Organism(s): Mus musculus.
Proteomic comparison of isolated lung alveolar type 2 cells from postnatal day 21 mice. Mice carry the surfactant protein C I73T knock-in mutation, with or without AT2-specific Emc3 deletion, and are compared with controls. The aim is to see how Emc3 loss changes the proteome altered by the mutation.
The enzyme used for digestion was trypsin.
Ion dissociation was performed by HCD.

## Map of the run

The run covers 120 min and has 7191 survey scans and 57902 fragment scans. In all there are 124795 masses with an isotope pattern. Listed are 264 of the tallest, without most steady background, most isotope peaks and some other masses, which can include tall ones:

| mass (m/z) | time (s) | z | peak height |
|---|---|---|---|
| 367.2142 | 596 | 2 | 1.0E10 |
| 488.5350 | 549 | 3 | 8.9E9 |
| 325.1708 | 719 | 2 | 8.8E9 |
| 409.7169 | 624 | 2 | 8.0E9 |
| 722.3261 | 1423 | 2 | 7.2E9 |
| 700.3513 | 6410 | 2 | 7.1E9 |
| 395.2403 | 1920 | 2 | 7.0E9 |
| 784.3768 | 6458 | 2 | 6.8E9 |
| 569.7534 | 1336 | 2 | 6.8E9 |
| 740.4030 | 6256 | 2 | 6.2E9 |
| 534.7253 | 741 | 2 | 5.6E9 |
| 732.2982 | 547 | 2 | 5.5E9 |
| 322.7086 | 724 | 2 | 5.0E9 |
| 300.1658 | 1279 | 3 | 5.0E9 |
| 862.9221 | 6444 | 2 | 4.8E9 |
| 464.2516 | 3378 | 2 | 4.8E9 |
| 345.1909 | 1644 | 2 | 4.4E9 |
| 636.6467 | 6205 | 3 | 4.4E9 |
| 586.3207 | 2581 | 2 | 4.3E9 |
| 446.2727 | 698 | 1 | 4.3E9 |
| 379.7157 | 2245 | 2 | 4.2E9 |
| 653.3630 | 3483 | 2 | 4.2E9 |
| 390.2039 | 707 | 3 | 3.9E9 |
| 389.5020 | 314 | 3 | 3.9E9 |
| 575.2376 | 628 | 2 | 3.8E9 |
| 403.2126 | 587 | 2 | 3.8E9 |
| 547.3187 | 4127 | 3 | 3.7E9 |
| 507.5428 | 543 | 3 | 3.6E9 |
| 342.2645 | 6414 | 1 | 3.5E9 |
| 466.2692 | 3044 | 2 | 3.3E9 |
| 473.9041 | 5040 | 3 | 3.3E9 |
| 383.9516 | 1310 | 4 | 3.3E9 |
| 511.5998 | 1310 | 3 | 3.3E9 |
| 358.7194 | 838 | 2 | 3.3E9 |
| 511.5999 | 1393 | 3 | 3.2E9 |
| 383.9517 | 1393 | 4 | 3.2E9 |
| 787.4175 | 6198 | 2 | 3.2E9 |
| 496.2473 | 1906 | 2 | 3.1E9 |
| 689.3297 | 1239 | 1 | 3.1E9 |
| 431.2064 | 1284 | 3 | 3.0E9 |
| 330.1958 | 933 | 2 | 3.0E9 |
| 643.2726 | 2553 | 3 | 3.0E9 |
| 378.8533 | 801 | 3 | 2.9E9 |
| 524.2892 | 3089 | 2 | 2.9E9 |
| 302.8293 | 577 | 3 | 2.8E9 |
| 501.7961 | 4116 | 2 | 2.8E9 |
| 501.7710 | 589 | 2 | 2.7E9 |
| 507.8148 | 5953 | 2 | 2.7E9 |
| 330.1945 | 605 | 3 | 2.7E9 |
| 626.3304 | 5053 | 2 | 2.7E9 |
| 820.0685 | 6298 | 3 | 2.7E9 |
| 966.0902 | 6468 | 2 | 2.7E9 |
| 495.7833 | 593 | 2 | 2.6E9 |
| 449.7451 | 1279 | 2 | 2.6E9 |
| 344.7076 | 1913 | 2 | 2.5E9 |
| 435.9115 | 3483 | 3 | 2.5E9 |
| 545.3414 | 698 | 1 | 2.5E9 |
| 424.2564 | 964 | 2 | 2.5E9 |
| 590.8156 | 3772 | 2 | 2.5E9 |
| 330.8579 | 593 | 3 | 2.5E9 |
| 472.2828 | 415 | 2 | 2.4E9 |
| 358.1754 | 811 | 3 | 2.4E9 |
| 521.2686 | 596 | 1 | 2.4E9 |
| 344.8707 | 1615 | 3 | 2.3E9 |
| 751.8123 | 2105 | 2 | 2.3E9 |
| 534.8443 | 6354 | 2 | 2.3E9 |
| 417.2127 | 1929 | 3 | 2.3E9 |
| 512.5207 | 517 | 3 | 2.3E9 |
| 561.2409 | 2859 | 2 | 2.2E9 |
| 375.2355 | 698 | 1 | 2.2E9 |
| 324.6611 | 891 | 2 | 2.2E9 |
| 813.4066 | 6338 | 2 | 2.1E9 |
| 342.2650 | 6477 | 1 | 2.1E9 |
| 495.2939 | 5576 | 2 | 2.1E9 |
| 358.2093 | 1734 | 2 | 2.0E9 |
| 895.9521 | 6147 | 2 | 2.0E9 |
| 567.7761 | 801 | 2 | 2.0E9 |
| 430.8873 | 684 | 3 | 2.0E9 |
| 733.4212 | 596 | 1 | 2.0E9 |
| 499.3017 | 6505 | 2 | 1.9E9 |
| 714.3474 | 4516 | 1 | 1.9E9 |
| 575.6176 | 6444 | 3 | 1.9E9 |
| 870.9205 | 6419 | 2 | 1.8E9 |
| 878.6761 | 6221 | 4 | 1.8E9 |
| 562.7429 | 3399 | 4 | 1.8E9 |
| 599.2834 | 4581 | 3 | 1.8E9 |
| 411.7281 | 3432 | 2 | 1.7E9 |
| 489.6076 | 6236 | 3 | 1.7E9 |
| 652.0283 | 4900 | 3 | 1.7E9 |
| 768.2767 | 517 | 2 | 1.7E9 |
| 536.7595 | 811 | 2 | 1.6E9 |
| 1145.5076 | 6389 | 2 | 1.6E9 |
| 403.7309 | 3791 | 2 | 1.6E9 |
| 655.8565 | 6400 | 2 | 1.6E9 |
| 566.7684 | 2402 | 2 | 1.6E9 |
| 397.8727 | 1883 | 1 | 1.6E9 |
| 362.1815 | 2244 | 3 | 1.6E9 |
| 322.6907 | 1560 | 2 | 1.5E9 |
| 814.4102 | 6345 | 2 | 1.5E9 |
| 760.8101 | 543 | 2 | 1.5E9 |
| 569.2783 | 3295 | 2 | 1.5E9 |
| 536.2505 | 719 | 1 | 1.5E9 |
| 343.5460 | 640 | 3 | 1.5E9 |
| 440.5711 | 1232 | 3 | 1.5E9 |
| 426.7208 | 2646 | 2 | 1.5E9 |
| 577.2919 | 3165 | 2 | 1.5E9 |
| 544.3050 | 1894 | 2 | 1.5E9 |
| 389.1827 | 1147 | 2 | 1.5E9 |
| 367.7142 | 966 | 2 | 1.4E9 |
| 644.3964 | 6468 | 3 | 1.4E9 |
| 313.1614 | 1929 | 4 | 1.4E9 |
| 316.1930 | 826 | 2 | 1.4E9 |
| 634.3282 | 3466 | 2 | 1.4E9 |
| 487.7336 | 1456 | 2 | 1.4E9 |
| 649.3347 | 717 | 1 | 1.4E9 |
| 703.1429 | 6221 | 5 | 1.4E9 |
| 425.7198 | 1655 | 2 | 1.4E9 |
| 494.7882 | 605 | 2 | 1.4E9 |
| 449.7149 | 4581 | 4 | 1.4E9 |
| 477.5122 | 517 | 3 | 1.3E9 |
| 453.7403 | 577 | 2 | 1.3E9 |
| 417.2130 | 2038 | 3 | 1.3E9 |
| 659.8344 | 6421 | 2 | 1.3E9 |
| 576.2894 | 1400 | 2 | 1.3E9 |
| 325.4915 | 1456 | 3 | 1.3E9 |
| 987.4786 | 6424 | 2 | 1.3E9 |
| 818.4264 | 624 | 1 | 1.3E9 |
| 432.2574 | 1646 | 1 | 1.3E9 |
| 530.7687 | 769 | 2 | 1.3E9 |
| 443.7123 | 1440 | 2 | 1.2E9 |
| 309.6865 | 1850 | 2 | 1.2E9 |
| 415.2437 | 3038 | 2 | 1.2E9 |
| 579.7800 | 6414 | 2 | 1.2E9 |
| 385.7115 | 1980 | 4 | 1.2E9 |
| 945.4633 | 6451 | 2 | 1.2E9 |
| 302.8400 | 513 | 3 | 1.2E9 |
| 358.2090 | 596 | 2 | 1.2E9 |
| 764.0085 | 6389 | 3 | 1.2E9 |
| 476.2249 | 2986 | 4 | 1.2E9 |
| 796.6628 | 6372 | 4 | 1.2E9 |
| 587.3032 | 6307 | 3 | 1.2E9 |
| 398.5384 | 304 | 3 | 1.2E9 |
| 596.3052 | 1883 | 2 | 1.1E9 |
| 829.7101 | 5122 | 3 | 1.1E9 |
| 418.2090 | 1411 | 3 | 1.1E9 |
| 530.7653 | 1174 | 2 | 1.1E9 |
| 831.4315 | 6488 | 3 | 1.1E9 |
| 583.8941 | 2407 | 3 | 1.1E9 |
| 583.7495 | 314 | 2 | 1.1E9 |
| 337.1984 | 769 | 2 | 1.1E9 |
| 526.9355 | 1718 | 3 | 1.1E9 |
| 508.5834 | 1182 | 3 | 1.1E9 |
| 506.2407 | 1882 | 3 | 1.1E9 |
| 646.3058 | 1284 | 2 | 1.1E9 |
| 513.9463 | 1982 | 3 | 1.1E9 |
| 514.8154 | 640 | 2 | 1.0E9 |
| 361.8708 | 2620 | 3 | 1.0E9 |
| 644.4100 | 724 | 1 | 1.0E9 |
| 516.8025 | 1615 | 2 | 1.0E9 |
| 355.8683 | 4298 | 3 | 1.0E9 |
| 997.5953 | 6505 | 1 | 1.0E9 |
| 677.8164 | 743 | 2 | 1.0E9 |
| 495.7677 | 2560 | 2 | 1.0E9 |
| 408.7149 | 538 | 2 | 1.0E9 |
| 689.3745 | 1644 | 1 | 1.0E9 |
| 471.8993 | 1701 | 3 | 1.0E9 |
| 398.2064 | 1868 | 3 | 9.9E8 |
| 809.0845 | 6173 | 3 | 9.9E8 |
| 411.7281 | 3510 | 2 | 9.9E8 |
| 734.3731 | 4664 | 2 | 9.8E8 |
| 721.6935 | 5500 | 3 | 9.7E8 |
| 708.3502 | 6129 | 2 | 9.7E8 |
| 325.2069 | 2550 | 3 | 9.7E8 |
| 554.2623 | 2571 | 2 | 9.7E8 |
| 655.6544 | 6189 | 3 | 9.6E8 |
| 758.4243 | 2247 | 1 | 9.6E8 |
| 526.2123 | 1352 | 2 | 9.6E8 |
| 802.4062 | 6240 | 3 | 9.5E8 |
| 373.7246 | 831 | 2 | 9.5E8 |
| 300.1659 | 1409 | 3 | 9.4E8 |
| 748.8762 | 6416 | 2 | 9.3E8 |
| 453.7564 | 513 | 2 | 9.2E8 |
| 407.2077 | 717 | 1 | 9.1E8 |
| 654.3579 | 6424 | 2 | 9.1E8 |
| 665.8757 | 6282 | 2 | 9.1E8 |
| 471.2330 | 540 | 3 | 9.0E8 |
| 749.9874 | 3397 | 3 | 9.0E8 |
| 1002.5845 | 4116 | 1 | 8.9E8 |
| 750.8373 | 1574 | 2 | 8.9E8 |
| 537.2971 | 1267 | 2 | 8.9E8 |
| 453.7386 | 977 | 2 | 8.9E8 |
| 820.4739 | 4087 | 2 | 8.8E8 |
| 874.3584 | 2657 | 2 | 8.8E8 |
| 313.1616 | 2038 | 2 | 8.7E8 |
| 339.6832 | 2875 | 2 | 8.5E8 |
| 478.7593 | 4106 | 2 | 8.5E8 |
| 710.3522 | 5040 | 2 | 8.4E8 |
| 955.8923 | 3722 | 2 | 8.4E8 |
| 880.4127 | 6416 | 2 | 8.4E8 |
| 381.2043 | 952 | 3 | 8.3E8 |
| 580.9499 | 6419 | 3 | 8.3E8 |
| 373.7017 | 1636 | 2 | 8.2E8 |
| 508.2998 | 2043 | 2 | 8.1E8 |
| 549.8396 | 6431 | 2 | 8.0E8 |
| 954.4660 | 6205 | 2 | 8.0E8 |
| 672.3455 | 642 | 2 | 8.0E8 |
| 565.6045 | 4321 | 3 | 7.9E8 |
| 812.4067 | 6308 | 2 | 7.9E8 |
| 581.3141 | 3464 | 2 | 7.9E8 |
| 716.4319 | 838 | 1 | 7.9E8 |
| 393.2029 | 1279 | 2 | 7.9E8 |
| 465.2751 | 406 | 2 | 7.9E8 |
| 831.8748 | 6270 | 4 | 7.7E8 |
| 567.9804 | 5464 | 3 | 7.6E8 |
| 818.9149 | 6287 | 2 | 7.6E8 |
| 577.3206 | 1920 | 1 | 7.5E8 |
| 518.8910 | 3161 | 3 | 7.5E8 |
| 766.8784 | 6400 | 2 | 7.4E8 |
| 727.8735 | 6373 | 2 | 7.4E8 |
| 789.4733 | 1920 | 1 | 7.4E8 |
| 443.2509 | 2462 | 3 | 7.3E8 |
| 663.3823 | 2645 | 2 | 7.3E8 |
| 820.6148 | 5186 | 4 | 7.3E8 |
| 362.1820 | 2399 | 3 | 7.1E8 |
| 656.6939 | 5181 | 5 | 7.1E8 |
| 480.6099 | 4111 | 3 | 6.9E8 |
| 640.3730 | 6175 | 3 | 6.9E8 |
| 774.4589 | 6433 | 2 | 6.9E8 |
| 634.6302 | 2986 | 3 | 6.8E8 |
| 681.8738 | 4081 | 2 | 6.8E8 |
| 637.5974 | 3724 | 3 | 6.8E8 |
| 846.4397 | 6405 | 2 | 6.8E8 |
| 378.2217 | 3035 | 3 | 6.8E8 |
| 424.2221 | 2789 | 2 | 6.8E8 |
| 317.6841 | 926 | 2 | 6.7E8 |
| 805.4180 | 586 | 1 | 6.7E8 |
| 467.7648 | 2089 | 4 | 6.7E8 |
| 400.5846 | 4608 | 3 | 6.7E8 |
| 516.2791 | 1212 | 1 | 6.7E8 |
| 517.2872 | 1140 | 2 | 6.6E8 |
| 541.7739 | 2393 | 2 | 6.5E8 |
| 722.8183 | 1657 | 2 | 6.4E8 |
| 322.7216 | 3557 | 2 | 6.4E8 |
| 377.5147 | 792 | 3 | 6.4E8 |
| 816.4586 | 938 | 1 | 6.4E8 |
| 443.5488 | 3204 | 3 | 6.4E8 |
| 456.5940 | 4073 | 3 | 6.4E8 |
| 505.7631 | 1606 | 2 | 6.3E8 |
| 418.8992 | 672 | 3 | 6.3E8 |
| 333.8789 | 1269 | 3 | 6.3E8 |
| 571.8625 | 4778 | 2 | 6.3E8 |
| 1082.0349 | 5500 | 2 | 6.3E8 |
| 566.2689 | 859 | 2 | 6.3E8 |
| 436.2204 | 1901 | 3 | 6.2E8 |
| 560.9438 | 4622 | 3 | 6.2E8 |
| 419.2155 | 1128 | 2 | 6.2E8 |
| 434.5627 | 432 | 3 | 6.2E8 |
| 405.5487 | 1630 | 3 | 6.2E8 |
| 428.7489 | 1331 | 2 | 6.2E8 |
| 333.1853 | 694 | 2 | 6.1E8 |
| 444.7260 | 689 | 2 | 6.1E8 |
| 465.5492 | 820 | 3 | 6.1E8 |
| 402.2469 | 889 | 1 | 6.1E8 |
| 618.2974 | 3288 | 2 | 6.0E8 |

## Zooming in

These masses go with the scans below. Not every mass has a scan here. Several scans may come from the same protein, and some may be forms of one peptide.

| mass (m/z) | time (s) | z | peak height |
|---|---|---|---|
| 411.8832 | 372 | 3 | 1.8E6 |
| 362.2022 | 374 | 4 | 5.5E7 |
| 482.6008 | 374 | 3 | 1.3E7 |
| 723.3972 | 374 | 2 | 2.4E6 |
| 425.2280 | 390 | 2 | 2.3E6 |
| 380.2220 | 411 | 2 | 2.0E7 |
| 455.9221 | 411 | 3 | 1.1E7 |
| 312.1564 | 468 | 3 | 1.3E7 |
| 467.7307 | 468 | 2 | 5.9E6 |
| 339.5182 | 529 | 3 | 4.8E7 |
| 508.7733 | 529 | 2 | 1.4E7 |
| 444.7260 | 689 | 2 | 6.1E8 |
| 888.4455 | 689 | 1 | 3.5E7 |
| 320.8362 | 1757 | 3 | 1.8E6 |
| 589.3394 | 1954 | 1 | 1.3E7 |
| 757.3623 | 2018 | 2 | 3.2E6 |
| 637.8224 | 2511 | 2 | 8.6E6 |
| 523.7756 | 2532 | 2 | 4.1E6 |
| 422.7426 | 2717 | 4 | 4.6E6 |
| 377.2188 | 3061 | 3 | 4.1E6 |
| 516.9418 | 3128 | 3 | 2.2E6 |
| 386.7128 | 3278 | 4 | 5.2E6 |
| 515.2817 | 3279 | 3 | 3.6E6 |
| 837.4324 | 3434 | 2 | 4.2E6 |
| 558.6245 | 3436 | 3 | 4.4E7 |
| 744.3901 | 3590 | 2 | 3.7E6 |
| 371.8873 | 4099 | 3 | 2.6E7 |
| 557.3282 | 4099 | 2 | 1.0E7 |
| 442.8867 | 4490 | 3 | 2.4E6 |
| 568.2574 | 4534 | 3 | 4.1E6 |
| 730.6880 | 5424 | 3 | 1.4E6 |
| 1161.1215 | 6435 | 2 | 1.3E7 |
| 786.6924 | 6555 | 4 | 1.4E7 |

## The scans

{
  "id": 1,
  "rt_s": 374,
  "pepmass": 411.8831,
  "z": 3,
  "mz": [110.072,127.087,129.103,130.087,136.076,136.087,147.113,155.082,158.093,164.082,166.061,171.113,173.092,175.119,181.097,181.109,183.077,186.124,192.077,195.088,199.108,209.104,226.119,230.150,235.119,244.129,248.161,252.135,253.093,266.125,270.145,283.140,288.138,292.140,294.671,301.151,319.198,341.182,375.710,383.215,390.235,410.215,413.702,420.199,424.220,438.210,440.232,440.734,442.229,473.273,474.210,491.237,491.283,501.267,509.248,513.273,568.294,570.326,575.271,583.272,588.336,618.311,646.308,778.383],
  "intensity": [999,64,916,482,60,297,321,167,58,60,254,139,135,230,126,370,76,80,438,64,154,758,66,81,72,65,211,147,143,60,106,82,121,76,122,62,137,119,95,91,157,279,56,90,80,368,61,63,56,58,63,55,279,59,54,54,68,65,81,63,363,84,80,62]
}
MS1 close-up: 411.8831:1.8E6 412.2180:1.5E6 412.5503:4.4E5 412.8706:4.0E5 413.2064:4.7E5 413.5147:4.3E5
Assignments:
- imm. H, 110.072
- y1-H2O, 129.103
- b2, 209.104
- y1-NH3, 130.087
- a2, 181.109
- internal HGKD, 438.210
- y6, 588.336
- y1, 147.113
- y5, 491.283
- y2, 248.161
- internal TA-H2O, 155.082
- y4, 390.235
- internal PT, 199.108
- internal PTA-H2O, 252.135
- internal DH, 253.093
- internal PT-CO, 171.113
- y3, 319.198
- internal TA, 173.092
- internal PT-H2O, 181.097
- y6²⁺, 294.671
- internal PTAA, 341.182
- internal PTA, 270.145
- a6, 618.311
- y2-H2O, 230.150
- b6, 646.308
- internal GK, 186.124
- internal HP, 235.119
- internal KD, 244.129
- y6-H2O, 570.326
- internal HG, 195.088
- internal GKD, 301.151
- b3, 266.125
- y5-H2O, 473.273
- b8-H2O²⁺, 413.702
- internal PTAAT, 442.229
- b5-H2O, 491.237
- y10²⁺, 513.273
- b5, 509.248
Best candidate: AHGKDHPTAATK (confidence 99%)
From: Pyruvate carboxylase, mitochondrial (Pc, Q05920)

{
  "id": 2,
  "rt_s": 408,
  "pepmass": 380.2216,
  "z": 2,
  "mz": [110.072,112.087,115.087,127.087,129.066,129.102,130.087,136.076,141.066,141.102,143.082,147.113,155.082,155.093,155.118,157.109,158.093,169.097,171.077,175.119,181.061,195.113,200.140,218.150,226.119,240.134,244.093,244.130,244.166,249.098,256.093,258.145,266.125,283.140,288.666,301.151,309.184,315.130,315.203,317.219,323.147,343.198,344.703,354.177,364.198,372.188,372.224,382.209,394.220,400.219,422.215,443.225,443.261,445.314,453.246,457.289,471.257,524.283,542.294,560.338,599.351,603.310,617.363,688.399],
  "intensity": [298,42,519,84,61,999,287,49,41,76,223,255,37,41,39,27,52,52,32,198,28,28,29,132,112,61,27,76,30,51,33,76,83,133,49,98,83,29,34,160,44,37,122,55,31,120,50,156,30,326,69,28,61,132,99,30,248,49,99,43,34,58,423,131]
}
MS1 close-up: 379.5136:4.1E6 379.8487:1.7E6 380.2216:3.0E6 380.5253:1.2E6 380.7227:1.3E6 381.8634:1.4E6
Assignments:
- y1-H2O, 129.102
- a2, 115.087
- y6, 617.363
- internal GDKV, 400.219
- y1-NH3, 130.087
- y1, 147.113
- b2, 143.082
- y3, 317.219
- y4, 445.314
- y2, 218.150
- y7, 688.399
- y7²⁺, 344.703
- internal AGDK, 372.188
- b6, 542.294
- internal GDK, 301.151
- y6²⁺, 309.184
- b6-H2O, 524.283
- y5, 560.338
- internal DKV, 343.198
- y6-H2O, 599.351
- y2-H2O, 200.140
- b4, 315.130
- b5, 443.225
- internal AGD, 244.093
Best candidate: AAGDKVAK (confidence 99%)
From: Pyruvate carboxylase, mitochondrial (Pc, Q05920)

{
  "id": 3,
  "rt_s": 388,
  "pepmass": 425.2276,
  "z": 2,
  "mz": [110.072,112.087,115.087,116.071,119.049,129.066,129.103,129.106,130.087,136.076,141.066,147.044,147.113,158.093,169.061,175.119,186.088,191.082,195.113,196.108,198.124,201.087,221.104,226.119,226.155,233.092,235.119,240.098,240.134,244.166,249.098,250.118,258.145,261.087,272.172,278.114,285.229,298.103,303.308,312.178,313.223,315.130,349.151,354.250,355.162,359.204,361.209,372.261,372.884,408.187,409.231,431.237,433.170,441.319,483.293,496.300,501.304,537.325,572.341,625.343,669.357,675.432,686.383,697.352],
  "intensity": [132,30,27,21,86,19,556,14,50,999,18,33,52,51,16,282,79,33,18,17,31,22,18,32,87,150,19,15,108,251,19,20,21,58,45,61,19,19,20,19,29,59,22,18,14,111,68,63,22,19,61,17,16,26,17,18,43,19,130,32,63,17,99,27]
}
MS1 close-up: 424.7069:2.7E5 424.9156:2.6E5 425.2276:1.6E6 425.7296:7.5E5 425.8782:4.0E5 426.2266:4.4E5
Assignments:
- imm. Y, 136.076
- y1-H2O, 129.103
- y2, 244.166
- y5, 572.341
- internal EK-H2O, 240.134
- y6, 686.383
- y2-H2O, 226.155
- internal NA, 186.088
- y3, 372.261
- y6-NH3, 669.357
- b2, 278.114
- internal NAE, 315.130
- b2-NH3, 261.087
- y1, 147.113
- internal NA-CO, 158.093
- y1-NH3, 130.087
- y4, 501.304
- b3, 349.151
- internal AE, 201.087
- internal EK, 258.145
- a2, 250.118
- y3-H2O, 354.250
- y4-H2O, 483.293
Best candidate: YNAEKPK (confidence 99%)
From: Catalase (Cat, P24270)

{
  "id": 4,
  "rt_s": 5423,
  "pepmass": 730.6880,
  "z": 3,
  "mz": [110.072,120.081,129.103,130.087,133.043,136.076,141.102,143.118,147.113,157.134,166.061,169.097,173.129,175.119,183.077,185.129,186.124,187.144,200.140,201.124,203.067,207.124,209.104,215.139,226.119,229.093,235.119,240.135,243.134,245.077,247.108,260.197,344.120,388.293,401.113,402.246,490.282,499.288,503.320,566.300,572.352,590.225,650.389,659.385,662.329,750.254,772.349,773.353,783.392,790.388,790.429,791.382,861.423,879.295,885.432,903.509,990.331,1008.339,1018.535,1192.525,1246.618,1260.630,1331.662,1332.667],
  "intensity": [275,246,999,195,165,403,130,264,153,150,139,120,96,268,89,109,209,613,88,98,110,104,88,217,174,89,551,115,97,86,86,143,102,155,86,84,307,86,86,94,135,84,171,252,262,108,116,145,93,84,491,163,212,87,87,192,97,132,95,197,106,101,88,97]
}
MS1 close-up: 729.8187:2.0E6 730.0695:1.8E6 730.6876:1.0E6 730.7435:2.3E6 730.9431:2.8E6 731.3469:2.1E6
Assignments:
- y4, 490.282
- y1, 175.119
- y6, 662.329
- y8, 861.423
- y11, 1192.525
- a2, 157.134
- b7, 772.349
- b2, 185.129
- b8, 885.432
- y7, 790.388
Best candidate: IAQNESELISDEAQGDMALR (confidence 90%)
From: Unconventional myosin-VI (Myo6, Q64331)

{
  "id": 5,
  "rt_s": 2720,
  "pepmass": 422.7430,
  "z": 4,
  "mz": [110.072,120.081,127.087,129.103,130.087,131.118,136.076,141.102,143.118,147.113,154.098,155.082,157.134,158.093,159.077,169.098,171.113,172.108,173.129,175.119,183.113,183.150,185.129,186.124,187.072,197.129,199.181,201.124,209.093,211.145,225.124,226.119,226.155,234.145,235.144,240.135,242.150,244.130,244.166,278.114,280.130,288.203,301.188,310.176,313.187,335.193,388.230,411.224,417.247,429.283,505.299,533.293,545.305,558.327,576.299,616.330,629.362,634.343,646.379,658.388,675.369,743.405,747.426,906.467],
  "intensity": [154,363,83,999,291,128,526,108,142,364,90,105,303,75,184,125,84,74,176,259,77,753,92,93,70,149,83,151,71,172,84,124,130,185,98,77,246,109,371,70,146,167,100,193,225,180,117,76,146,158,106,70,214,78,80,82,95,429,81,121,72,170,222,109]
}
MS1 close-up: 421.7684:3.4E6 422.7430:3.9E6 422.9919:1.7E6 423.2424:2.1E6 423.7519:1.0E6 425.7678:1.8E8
Assignments:
- y1-H2O, 129.103
- imm. Y, 136.076
- y2, 244.166
- y1, 147.113
- y1-NH3, 130.087
- b2, 242.150
- b3, 313.187
- y6, 743.405
- y3, 429.283
- y2-H2O, 226.155
- y7, 906.467
- y5, 629.362
- b2-NH3, 225.124
- y4, 558.327
Best candidate: IQALLDKYNAEK[+57.0215]PK (confidence 75%)
From: Catalase (Cat, P24270), if the peptide is right

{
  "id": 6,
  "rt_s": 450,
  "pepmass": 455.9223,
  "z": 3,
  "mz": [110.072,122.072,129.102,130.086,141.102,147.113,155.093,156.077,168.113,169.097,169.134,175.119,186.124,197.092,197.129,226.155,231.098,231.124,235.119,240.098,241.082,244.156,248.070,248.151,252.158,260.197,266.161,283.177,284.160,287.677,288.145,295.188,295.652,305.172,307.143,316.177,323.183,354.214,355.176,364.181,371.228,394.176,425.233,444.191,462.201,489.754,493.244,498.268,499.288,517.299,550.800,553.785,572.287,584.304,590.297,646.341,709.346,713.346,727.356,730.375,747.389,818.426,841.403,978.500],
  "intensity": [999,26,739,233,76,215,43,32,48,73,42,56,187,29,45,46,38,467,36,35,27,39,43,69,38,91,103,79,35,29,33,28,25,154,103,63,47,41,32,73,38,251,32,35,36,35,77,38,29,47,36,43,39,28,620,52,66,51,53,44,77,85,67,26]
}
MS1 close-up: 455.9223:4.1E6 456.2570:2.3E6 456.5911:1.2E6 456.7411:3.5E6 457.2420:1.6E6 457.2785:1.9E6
Assignments:
- imm. H, 110.072
- y1-H2O, 129.102
- y1-NH3, 130.086
- y1, 147.113
- y2, 260.197
- y4, 517.299
- b9²⁺, 553.785
- y3-NH3, 371.228
- b8²⁺, 489.754
- b7²⁺, 425.233
- y4-H2O, 499.288
- b8, 978.500
Best candidate: HQLPLPYEQLK (confidence 90%)
From: MAD2L1-binding protein (Mad2l1bp, Q9DCX1)

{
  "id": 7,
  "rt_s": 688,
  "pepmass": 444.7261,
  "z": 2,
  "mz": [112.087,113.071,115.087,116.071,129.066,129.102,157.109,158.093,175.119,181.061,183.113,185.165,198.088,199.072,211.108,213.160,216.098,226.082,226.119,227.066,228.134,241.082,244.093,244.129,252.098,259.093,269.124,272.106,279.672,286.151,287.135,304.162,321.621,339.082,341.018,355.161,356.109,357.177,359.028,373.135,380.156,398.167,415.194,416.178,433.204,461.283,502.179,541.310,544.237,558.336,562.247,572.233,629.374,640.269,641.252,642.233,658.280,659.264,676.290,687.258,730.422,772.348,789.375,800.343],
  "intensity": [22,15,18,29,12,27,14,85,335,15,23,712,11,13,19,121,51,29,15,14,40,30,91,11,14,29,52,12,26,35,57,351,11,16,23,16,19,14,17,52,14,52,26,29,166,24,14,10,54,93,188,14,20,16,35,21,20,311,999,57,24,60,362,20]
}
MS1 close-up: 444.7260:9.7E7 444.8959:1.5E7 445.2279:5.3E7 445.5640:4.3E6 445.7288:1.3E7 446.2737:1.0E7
Assignments:
- y5, 676.290
- a2, 185.165
- y6, 789.375
- y2, 304.162
- y1, 175.119
- y5-NH3, 659.264
- y4, 562.247
- y3, 433.204
- b2, 213.160
- internal NE, 244.093
- y1-NH3, 158.093
- y6-NH3, 772.348
- y2-NH3, 287.135
- y4-H2O, 544.237
- internal NEE, 373.135
- internal LN, 228.134
- y2-H2O, 286.151
- internal EE-H2O, 241.082
- y3-NH3, 416.178
- internal NE-H2O, 226.082
- internal EE, 259.093
- y3-H2O, 415.194
- imm. R-NH3, 112.087
- y5-H2O, 658.280
- internal NEEE, 502.179
- y1-H2O, 157.109
- internal LNE, 357.177
Best candidate: VLNEEER (confidence 99%)
From: Catalase (Cat, P24270)
Probable second peptide in the scan: GASQAGMTAPGTKR, 3+, precursor 444.90. Ions: b2 129.066, b3 216.098, y4 461.283, y5 558.336, y6 629.374, y7 730.422

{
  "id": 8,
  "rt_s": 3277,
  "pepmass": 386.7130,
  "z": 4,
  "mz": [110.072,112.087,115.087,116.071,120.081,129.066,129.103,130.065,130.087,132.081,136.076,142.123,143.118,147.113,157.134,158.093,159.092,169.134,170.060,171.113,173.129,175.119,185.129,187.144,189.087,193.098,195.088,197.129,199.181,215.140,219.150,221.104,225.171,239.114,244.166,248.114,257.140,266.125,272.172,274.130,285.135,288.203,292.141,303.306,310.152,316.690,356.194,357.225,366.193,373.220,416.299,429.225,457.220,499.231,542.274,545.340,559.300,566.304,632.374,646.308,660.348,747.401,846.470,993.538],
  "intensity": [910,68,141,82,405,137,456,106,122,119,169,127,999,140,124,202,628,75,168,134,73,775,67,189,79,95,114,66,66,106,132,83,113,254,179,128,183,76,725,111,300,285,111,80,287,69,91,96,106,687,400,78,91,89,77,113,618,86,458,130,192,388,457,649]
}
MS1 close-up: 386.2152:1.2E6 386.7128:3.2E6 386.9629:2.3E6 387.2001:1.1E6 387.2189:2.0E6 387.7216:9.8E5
Assignments:
- imm. H, 110.072
- y1, 175.119
- y8, 993.538
- y5, 632.374
- y7, 846.470
- imm. F, 120.081
- y3, 416.299
- y6, 747.401
- internal ATH, 310.152
- y2, 288.203
- y1-NH3, 158.093
- b2, 129.066
- y4, 545.340
- internal ATH-H2O, 292.141
- internal ATHF, 457.220
- internal HFVD, 499.231
- y5²⁺, 316.690
- imm. R-NH3, 112.087
Best candidate: AGIATHFVDSEKLR (confidence 99%)
From: 3-hydroxyisobutyryl-CoA hydrolase, mitochondrial (Hibch, Q8QZS1)

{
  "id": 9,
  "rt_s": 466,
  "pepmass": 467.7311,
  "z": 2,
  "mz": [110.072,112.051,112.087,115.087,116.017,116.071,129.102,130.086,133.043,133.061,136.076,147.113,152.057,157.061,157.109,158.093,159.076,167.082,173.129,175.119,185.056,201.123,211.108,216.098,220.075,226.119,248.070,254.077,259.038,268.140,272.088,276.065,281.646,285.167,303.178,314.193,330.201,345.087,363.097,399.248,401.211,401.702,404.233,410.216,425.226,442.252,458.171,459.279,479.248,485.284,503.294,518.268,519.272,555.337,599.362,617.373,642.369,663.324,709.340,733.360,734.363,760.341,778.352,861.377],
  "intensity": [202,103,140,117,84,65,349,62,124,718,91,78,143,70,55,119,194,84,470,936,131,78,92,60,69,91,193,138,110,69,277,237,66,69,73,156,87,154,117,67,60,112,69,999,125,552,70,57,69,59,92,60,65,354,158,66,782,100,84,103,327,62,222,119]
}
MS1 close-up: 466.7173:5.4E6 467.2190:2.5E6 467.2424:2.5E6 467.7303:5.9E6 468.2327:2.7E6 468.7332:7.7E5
Assignments:
- y6²⁺, 410.216
- y1, 175.119
- y5-NH3, 642.369
- y3-NH3, 442.252
- internal SI-CO, 173.129
- y4-NH3, 555.337
- b2, 276.065
- a2, 248.070
- y2-NH3, 314.193
- b3-H2O, 345.087
- imm. R-NH3, 112.087
- imm. C(cam), 133.043
- y1-NH3, 158.093
- b3, 363.097
- y6-NH3²⁺, 401.702
- y5²⁺, 330.201
- internal SI, 201.123
- b4-H2O, 458.171
- internal QR, 285.167
- b6, 760.341
- y6-H2O²⁺, 401.211
- internal SIQR, 485.284
- y3, 459.279
- y1-H2O, 157.109
Best candidate: DC[+57.0215]SIQRR (confidence 95%)
From: Pyruvate carboxylase, mitochondrial (Pc, Q05920) (or a close relative)

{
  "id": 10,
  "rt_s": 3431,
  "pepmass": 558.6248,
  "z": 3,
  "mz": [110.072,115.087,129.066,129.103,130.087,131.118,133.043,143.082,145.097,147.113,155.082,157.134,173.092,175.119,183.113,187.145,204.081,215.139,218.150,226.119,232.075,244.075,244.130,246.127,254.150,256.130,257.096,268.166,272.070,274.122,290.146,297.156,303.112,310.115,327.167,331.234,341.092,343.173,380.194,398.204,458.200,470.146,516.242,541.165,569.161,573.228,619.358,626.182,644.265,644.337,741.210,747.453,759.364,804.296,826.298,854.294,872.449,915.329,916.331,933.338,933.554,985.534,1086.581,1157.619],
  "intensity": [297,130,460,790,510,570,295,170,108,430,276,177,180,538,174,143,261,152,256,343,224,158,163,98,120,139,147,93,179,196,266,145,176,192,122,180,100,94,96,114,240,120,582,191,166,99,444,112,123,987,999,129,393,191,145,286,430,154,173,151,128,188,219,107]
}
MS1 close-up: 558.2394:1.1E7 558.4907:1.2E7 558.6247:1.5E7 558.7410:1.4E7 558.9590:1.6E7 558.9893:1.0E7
Assignments:
- y5, 644.337
- y4, 516.242
- y1, 175.119
- y7, 872.449
- y6, 759.364
- internal AAT-H2O, 226.119
- imm. C(cam), 133.043
- y2, 290.146
- y9, 1086.581
- b2, 274.122
- y8, 985.534
- internal C[+57.0215]AA, 303.112
- internal AAT, 244.130
- y10, 1157.619
- a2, 246.127
Best candidate: LC[+57.0215]AATATILDKPEDR (confidence 99%)
From: D-dopachrome decarboxylase (Ddt, O35215)

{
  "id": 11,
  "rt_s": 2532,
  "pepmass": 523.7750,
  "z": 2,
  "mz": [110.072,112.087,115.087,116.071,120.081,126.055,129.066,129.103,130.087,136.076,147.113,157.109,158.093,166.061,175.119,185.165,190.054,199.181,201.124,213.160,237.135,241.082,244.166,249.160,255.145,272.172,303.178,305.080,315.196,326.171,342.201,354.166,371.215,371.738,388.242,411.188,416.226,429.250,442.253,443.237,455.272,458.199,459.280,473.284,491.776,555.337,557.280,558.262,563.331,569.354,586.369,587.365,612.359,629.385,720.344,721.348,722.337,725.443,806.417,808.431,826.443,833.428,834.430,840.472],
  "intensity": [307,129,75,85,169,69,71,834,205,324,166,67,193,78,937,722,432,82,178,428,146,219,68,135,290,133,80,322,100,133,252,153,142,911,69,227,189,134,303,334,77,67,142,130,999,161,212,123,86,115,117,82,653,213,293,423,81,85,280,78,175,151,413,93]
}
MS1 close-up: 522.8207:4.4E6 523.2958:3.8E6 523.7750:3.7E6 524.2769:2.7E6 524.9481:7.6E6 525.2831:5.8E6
Assignments:
- precursor-CH4SO²⁺, 491.776
- y1, 175.119
- y7²⁺, 371.738
- y6-NH3, 612.359
- b1, 190.054
- b2, 305.080
- y4-NH3, 442.253
- b4-CH4SO, 411.188
- b2-CH4SO, 241.082
- y6, 629.385
- y1-NH3, 158.093
- y5-NH3, 555.337
- b3-CH4SO, 354.166
- y4, 459.280
- y3-NH3, 371.215
- y8²⁺, 429.250
- imm. R-NH3, 112.087
- y6²⁺, 315.196
- y8-NH3, 840.472
- y7-NH3, 725.443
- b8-CH4SO, 808.431
- y3, 388.242
- y1-H2O, 157.109
Best candidate: [+42.0106]-M[+15.9949]DLGLAGRR (confidence 99%)
From: L-xylulose reductase (Dcxr, Q91X52)
Probable second peptide in the scan: VLIYNGNPR, 2+, precursor 523.30. Ions: b2 213.160, y2 272.172, y4 443.237, y5 557.280, y6 720.344, y7 833.428

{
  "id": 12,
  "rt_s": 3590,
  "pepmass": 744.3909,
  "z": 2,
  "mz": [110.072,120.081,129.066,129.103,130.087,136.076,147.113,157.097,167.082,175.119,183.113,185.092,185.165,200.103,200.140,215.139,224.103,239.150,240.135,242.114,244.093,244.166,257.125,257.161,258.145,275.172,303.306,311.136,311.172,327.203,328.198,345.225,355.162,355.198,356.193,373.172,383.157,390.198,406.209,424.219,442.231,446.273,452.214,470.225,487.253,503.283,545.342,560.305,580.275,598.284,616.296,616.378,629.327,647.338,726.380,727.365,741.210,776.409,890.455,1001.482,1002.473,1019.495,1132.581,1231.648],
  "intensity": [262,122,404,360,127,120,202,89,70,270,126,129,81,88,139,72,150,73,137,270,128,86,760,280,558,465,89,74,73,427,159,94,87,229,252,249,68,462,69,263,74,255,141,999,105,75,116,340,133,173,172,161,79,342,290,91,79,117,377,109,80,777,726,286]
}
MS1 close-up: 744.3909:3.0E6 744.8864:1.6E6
Assignments:
- y9, 1019.495
- b3, 257.125
- y10, 1132.581
- internal VTG, 258.145
- b2, 129.066
- y8, 890.455
- y11, 1231.648
- y1, 175.119
- y4, 446.273
- b4, 356.193
- y6, 616.378
- y3-NH3, 328.198
- internal VTG-H2O, 240.135
- y7, 776.409
- y5, 545.342
- y9-H2O, 1001.482
- y3, 345.225
- y9-NH3, 1002.473
Best candidate: GAQVIENC[+57.0215]AVTGIR (confidence 99%)
From: Sarcosine dehydrogenase, mitochondrial (Sardh, Q99LB7)

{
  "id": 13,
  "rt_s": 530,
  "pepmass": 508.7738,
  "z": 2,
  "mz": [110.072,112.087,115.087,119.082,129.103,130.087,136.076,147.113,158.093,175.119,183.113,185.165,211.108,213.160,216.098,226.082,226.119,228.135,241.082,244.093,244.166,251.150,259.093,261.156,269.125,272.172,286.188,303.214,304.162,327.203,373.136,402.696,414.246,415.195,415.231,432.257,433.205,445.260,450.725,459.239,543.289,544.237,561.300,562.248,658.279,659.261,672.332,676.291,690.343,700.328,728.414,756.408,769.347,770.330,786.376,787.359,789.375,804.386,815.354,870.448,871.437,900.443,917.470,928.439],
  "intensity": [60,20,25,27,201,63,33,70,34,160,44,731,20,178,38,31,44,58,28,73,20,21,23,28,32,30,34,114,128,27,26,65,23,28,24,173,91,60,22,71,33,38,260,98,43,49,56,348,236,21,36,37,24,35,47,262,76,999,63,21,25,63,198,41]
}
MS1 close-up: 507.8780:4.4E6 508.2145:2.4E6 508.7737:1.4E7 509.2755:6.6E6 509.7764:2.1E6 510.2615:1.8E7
Compared with scan 7, the neutral mass is about 128.10 Da heavier. The peaks in common include that scan's b2. Moved by the same mass: that scan's y1 to 303.214 (y2 here), y2 to 432.257 (y3 here), y3 to 561.300 (y4 here), y4 to 690.343 (y5 here), y5 to 804.386 (y6 here).
Assignments:
- y6, 804.386
- a2, 185.165
- y6-NH3, 787.359
- y4, 561.300
- y5, 690.343
- y1-H2O, 129.103
- y7, 917.470
- b2, 213.160
- y3, 432.257
- y2, 303.214
- internal NE, 244.093
- y7²⁺, 459.239
- y1, 147.113
- y6²⁺, 402.696
- y1-NH3, 130.087
- y7-NH3, 900.443
- internal LN, 228.135
- y5-H2O, 672.332
- y6-H2O, 786.376
- internal NE-CO, 216.098
- internal EEER, 544.237
- y2-NH3, 286.188
- y4-H2O, 543.289
- internal NE-H2O, 226.082
- internal EER, 415.195
- internal EE-H2O, 241.082
- b3, 327.203
- internal NEE, 373.136
- y3-NH3, 415.231
- internal EE, 259.093
- y3-H2O, 414.246
- y7-NH3²⁺, 450.725
- imm. R-NH3, 112.087
Best candidate: VLNEEERK (confidence 99%)
From: Catalase (Cat, P24270)

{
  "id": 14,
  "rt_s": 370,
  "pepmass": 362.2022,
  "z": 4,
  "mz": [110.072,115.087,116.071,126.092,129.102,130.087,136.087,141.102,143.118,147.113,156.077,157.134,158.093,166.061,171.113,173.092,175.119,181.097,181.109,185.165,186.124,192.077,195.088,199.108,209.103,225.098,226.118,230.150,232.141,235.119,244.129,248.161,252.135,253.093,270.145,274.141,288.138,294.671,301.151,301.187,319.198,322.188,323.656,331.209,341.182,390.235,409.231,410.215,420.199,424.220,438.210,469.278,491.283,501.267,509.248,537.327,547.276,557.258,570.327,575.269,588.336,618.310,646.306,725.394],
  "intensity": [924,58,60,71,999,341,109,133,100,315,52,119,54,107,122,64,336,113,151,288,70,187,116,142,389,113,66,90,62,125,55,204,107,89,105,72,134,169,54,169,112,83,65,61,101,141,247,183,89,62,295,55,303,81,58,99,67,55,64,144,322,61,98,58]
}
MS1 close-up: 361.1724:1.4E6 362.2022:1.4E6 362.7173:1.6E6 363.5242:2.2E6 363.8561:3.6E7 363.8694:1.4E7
Against scan 1, this peptide measures about 212.15 Da heavier. The two peak together, so the shorter may have broken off the longer in the ion source. The peaks in common include scan 1's y1, y2, y3, y4, y5, y6 and y6²⁺.
Assignments:
- y1-H2O, 129.102
- imm. H, 110.072
- y1-NH3, 130.087
- y6, 588.336
- y1, 147.113
- y5, 491.283
- internal HGKD, 438.210
- a2, 185.165
- y2, 248.161
- y3-H2O, 301.187
- y6²⁺, 294.671
- y4, 390.235
- y3, 319.198
- internal PTA-H2O, 252.135
- internal PTA, 270.145
- internal PTAA, 341.182
- y2-H2O, 230.150
- internal IAH, 322.188
- internal TAA-H2O, 226.118
- y6-H2O, 570.327
- y2-NH3²⁺, 116.071
- y7, 725.394
- internal TAA, 244.129
- internal GKD, 301.151
Best candidate: VIAHGKDHPTAATK (confidence 99%)
From: Pyruvate carboxylase, mitochondrial (Pc, Q05920)

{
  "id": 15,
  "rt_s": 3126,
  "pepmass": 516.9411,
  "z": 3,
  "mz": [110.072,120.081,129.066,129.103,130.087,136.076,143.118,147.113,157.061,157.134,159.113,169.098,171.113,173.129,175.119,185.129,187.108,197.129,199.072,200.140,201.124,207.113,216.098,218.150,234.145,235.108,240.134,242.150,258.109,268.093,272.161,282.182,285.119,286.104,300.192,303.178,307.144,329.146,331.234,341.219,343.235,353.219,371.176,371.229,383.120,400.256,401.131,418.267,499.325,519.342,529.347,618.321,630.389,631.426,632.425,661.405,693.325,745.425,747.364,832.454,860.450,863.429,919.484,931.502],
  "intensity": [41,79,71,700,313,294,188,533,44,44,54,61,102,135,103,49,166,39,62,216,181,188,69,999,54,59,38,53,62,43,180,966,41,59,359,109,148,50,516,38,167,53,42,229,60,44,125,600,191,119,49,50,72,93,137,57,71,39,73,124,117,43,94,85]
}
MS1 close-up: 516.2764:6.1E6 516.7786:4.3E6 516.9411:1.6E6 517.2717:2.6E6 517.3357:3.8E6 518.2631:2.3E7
Assignments:
- imm. Y, 136.076
- a2, 207.113
- y8, 860.450
- y3, 303.178
- y1, 175.119
- y7, 747.364
- b2, 235.108
- y6, 618.321
Best candidate: AYASPAKLESIDGAR (confidence 90%)
From: Glutamine amidotransferase-like class 1 domain-containing protein 1 (Gatd1, Q8BFQ8)

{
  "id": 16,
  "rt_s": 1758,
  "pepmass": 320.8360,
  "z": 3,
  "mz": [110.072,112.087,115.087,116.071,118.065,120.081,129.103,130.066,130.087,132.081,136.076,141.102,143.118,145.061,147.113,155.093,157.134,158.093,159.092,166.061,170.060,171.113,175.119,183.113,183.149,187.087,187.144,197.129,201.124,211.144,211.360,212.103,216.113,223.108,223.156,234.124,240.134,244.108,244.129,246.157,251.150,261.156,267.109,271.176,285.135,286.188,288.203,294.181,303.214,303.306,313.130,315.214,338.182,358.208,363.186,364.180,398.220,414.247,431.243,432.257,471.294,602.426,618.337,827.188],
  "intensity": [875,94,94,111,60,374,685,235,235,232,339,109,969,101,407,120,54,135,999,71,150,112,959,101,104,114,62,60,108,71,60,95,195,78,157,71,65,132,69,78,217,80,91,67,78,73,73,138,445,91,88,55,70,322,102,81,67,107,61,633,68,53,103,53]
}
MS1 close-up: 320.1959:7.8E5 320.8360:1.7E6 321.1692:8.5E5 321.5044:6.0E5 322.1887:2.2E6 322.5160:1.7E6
Assignments:
- imm. W, 159.092
- a2, 143.118
- y1, 175.119
- y3, 432.257
- y2, 303.214
- y1-NH3, 158.093
- b2, 171.113
- y3-H2O, 414.247
- y4, 618.337
- imm. R-NH3, 112.087
- y2-NH3, 286.188
- y5²⁺, 338.182
Best candidate: GLDGWEKR (confidence 99%)
From: Adenylosuccinate synthetase isozyme 2 (Adss2, P46664)

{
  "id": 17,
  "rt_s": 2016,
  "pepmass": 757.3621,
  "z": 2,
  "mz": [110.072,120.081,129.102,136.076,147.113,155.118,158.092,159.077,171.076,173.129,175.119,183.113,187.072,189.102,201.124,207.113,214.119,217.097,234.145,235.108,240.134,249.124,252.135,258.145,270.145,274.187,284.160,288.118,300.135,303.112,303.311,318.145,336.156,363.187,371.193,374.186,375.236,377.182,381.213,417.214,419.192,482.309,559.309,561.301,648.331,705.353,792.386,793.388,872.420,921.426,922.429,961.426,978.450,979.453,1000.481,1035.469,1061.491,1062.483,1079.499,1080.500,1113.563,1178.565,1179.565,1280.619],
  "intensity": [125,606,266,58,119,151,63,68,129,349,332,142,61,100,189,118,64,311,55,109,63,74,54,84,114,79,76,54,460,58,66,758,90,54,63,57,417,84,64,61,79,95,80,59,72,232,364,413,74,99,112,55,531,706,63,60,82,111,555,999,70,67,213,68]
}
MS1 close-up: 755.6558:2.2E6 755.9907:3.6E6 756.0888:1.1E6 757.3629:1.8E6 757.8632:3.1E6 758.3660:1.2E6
Assignments:
- b3-H2O, 318.145
- imm. F, 120.081
- y11, 1079.499
- y10, 978.450
- y3, 375.236
- y8, 792.386
- internal TV-CO, 173.129
- y1, 175.119
- b2-H2O, 217.097
- y7, 705.353
- internal TV, 201.124
- internal TV-H2O, 183.113
- a2, 207.113
- y9 M+1, 922.429
- b2, 235.108
- y9, 921.426
- b3, 336.156
- internal VTG, 258.145
- y11-H2O, 1061.491
- y2, 274.187
- y6, 648.331
- internal TG, 159.077
- y12, 1178.565
- y1-NH3, 158.092
- internal VTG-H2O, 240.134
- b4-H2O, 417.214
- internal GE, 187.072
- y5, 561.301
- y10-NH3, 961.426
- internal TGE, 288.118
Best candidate: FSTVTGESGSADTVR (confidence 99%)
From: Catalase (Cat, P24270)

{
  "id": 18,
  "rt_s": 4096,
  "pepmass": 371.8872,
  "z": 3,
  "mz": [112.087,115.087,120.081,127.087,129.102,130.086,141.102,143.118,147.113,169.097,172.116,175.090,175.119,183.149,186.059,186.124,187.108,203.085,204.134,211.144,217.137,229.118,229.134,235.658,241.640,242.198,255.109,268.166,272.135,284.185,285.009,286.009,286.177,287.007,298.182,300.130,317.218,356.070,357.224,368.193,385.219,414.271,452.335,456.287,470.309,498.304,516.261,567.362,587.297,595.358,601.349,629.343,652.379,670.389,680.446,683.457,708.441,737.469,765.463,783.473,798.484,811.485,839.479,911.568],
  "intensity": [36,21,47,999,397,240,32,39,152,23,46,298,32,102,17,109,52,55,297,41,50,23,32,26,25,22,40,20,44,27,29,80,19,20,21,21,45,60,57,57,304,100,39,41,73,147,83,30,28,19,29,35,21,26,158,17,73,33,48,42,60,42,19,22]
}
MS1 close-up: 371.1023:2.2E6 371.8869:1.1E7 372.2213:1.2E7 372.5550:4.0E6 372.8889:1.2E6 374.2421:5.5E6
Assignments:
- y1-H2O, 129.102
- internal LDR, 385.219
- a2, 175.090
- y2, 204.134
- y1-NH3, 130.086
- y1, 147.113
- internal LDRI, 498.304
- y2-H2O, 186.124
- y4, 414.271
- internal MLDR, 516.261
- y7, 798.484
- b2, 203.085
- y2-NH3, 187.108
- y3, 317.218
- y8²⁺, 456.287
- imm. R-NH3, 112.087
- b5, 587.297
- y8, 911.568
- internal PLG, 268.166
- y6, 683.457
Best candidate: AMLDRIPLGK (confidence 99%)
From: L-xylulose reductase (Dcxr, Q91X52)

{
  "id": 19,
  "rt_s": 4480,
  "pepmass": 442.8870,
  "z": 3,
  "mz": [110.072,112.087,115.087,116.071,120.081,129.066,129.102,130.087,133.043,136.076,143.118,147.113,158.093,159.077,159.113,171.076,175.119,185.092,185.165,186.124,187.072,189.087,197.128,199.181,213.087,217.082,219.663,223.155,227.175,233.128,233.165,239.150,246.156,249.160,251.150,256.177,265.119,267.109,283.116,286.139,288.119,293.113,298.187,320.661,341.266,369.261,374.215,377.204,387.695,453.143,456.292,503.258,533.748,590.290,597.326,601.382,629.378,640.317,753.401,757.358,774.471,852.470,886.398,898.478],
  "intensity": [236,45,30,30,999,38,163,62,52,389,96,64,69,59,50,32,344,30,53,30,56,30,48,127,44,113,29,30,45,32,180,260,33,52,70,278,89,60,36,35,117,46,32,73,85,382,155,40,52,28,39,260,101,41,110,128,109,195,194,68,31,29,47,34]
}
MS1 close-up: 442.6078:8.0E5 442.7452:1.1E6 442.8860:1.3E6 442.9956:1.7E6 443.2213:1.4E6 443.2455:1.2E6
Assignments:
- imm. F, 120.081
- imm. Y, 136.076
- y1, 175.119
- a2, 233.165
- y4-NH3, 597.326
- y7²⁺, 533.748
- y1-NH3, 158.093
- y5-NH3, 757.358
- y5²⁺, 387.695
- imm. C(cam), 133.043
- y6-NH3, 886.398
- imm. R-NH3, 112.087
- y8²⁺, 590.290
- internal YEC[+57.0215], 453.143
Best candidate: FLYEC[+57.0215]PWRR (confidence 99%)
From: Pyruvate carboxylase, mitochondrial (Pc, Q05920)
Probable second peptide in the scan: VRLPYTDAVLHEAQR, 4+, precursor 442.74. Ions: b2 256.177, b3 369.261, y3 374.215, y4 503.258, b5 629.378, y5 640.317, y6 753.401, y7 852.470

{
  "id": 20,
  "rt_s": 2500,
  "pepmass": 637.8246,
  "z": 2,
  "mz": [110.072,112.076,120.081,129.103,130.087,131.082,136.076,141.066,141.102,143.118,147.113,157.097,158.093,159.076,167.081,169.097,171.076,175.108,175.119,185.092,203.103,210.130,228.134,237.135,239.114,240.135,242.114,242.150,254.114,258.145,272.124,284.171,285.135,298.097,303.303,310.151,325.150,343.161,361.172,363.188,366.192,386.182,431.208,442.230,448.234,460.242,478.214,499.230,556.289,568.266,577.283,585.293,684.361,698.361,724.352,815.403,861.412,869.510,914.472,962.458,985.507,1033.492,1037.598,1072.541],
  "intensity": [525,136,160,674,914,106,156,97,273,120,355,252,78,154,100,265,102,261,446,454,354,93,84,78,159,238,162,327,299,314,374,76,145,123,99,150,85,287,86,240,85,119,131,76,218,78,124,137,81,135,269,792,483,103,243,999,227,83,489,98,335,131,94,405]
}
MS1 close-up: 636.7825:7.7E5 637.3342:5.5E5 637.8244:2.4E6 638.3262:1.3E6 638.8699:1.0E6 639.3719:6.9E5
Against scan 8, this peptide measures about 269.19 Da lighter. Moved by the same mass: scan 8's y3 to 147.113 (y1 here), y5 to 363.188 (y3 here), y6 to 478.214 (y4 here), y7 to 577.283 (y5 here), y8 to 724.352 (y6 here).
Assignments:
- y1-NH3, 130.087
- y1-H2O, 129.103
- imm. H, 110.072
- y1, 147.113
- b3, 242.150
- y2-H2O, 258.145
- y5, 577.283
- y6, 724.352
- y3, 363.188
- y7, 861.412
- imm. F, 120.081
- internal ATH, 310.151
- internal HFVD, 499.230
- y7²⁺, 431.208
- y9, 1033.492
- y4, 478.214
- internal THF, 386.182
- b7, 698.361
- y8, 962.458
Best candidate: AGIATHFVDSEK (confidence 99%)
From: 3-hydroxyisobutyryl-CoA hydrolase, mitochondrial (Hibch, Q8QZS1)

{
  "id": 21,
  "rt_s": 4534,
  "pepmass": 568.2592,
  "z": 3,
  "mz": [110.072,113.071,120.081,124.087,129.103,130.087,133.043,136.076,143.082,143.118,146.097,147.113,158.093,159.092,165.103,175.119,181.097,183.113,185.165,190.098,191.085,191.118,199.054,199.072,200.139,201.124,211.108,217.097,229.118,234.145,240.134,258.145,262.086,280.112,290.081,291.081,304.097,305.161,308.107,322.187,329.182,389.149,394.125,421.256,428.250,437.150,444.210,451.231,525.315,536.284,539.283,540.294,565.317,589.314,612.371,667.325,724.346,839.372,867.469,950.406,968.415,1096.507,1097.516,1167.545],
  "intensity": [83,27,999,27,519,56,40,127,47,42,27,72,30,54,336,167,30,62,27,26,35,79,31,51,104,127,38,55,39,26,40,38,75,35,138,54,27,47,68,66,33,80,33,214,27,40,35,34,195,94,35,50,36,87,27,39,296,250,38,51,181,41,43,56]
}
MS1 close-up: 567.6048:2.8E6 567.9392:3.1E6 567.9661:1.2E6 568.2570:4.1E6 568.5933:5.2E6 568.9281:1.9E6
Assignments:
- imm. F, 120.081
- y6, 724.346
- y7, 839.372
- y3, 421.256
- y8, 968.415
- y1, 175.119
- internal C[+57.0215]E, 290.081
- internal EV-CO, 201.124
- internal AK, 200.139
- y4, 536.284
- internal C[+57.0215]EV, 389.149
- internal C[+57.0215]E-CO, 262.086
- b2, 308.107
- y2, 322.187
- y10, 1167.545
- y8-H2O, 950.406
- y2-NH3, 305.161
- y9 M+1, 1097.516
- y9, 1096.507
- b3, 437.150
- imm. C(cam), 133.043
- internal KE-H2O, 240.134
- internal EV, 229.118
- y5, 667.325
- internal KE, 258.145
- internal EV-H2O, 211.108
- a2, 280.112
- internal AKEN[+0.9840], 444.210
- internal AKE, 329.182
- y1-NH3, 158.093
- internal EVAK, 428.250
- internal N[+0.9840]GM, 304.097
Best candidate: FC[+57.0215]EVAKEN[+0.9840]GMDVFR (confidence 99%)
From: Pyruvate carboxylase, mitochondrial (Pc, Q05920)

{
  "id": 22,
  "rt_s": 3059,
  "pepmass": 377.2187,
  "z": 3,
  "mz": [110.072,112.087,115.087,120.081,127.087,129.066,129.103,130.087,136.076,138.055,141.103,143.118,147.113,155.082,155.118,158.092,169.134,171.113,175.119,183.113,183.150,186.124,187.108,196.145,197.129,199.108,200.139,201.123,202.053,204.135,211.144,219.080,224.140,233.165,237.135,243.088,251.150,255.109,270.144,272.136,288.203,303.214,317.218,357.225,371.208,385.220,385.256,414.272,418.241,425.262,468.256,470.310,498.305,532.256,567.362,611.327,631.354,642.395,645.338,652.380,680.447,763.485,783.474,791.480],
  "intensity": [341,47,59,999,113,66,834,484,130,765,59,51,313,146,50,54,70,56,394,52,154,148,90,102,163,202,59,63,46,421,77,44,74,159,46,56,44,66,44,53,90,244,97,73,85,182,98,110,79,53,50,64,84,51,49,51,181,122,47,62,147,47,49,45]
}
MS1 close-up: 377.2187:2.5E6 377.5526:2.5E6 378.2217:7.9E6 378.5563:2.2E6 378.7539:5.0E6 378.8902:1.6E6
Compared with scan 18, the neutral mass is about 15.99 Da heavier. The peaks in common include scan 18's y1, y2, y3 and y4. Shifted by that mass: that scan's b2 to 219.080.
Assignments:
- y1-H2O, 129.103
- y1-NH3, 130.087
- y2, 204.135
- y1, 147.113
- y2-H2O, 186.124
- b2-CH4SO, 155.082
- y4, 414.272
- y3, 317.218
- y2-NH3, 187.108
- b6-CH4SO, 652.380
- imm. R-NH3, 112.087
- b2, 219.080
Best candidate: AM[+15.9949]LDRIPLGK (confidence 99%)
From: L-xylulose reductase (Dcxr, Q91X52)

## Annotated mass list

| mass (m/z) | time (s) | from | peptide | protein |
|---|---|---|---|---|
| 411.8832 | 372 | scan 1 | AHGKDHPTAATK | Pc |
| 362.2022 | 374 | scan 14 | VIAHGKDHPTAATK | Pc |
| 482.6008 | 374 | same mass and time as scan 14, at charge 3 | VIAHGKDHPTAATK | Pc |
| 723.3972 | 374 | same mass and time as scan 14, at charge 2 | VIAHGKDHPTAATK | Pc |
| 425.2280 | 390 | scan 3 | YNAEKPK | Cat |
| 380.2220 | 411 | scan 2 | AAGDKVAK | Pc |
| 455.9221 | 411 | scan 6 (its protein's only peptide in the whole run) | HQLPLPYEQLK | Mad2l1bp (rests on one peptide) |
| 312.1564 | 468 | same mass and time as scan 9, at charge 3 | DC[+57.0215]SIQRR | Pc (or a close relative) |
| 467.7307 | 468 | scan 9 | DC[+57.0215]SIQRR | Pc (or a close relative) |
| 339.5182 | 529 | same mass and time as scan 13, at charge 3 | VLNEEERK | Cat |
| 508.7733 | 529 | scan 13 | VLNEEERK | Cat |
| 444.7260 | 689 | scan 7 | VLNEEER | Cat |
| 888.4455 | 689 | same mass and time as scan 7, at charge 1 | VLNEEER | Cat |
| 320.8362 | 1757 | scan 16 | GLDGWEKR | Adss2 |
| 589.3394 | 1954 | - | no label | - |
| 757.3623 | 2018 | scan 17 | FSTVTGESGSADTVR | Cat |
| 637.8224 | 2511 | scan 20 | AGIATHFVDSEK | Hibch |
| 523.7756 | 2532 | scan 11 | [+42.0106]-M[+15.9949]DLGLAGRR | Dcxr |
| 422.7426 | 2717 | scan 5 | IQALLDKYNAEK[+57.0215]PK (uncertain) | Cat, if the peptide is right |
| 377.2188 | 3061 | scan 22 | AM[+15.9949]LDRIPLGK | Dcxr |
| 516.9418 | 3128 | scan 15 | AYASPAKLESIDGAR | Gatd1 |
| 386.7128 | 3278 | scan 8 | AGIATHFVDSEKLR | Hibch |
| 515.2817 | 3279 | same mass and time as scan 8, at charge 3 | AGIATHFVDSEKLR | Hibch |
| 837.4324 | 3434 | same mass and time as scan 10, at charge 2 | LC[+57.0215]AATATILDKPEDR | Ddt |
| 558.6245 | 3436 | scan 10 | LC[+57.0215]AATATILDKPEDR | Ddt |
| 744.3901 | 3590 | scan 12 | GAQVIENC[+57.0215]AVTGIR | Sardh |
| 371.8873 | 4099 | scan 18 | AMLDRIPLGK | Dcxr |
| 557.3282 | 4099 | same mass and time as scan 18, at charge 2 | AMLDRIPLGK | Dcxr |
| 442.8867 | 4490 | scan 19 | FLYEC[+57.0215]PWRR | Pc |
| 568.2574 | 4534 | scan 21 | FC[+57.0215]EVAKEN[+0.9840]GMDVFR | Pc |
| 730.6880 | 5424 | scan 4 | IAQNESELISDEAQGDMALR | Myo6 |
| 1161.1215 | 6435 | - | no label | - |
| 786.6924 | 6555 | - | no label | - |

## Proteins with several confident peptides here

- Scans 1, 2, 9, 14, 19 and 21: 6 peptides of Pyruvate carboxylase, mitochondrial (Pc, Q05920). These scans cover residues 264-270, 429-442, 618-626, 662-675 and 1126-1133 of its 1178 residues. 1 of the peptides could also come from a close relative.
- Scans 3, 7, 13 and 17: 4 peptides of Catalase (Cat, P24270). These scans cover residues 113-127, 450-457 and 500-506 of its 527 residues. Scan 5 may belong here too.
- Scans 8 and 20: 2 peptides of 3-hydroxyisobutyryl-CoA hydrolase, mitochondrial (Hibch, Q8QZS1). These scans cover residues 209-222 of its 385 residues.
- Scans 11, 18 and 22: 2 peptides of L-xylulose reductase (Dcxr, Q91X52). These scans cover residues 1-9 and 199-208 of its 244 residues.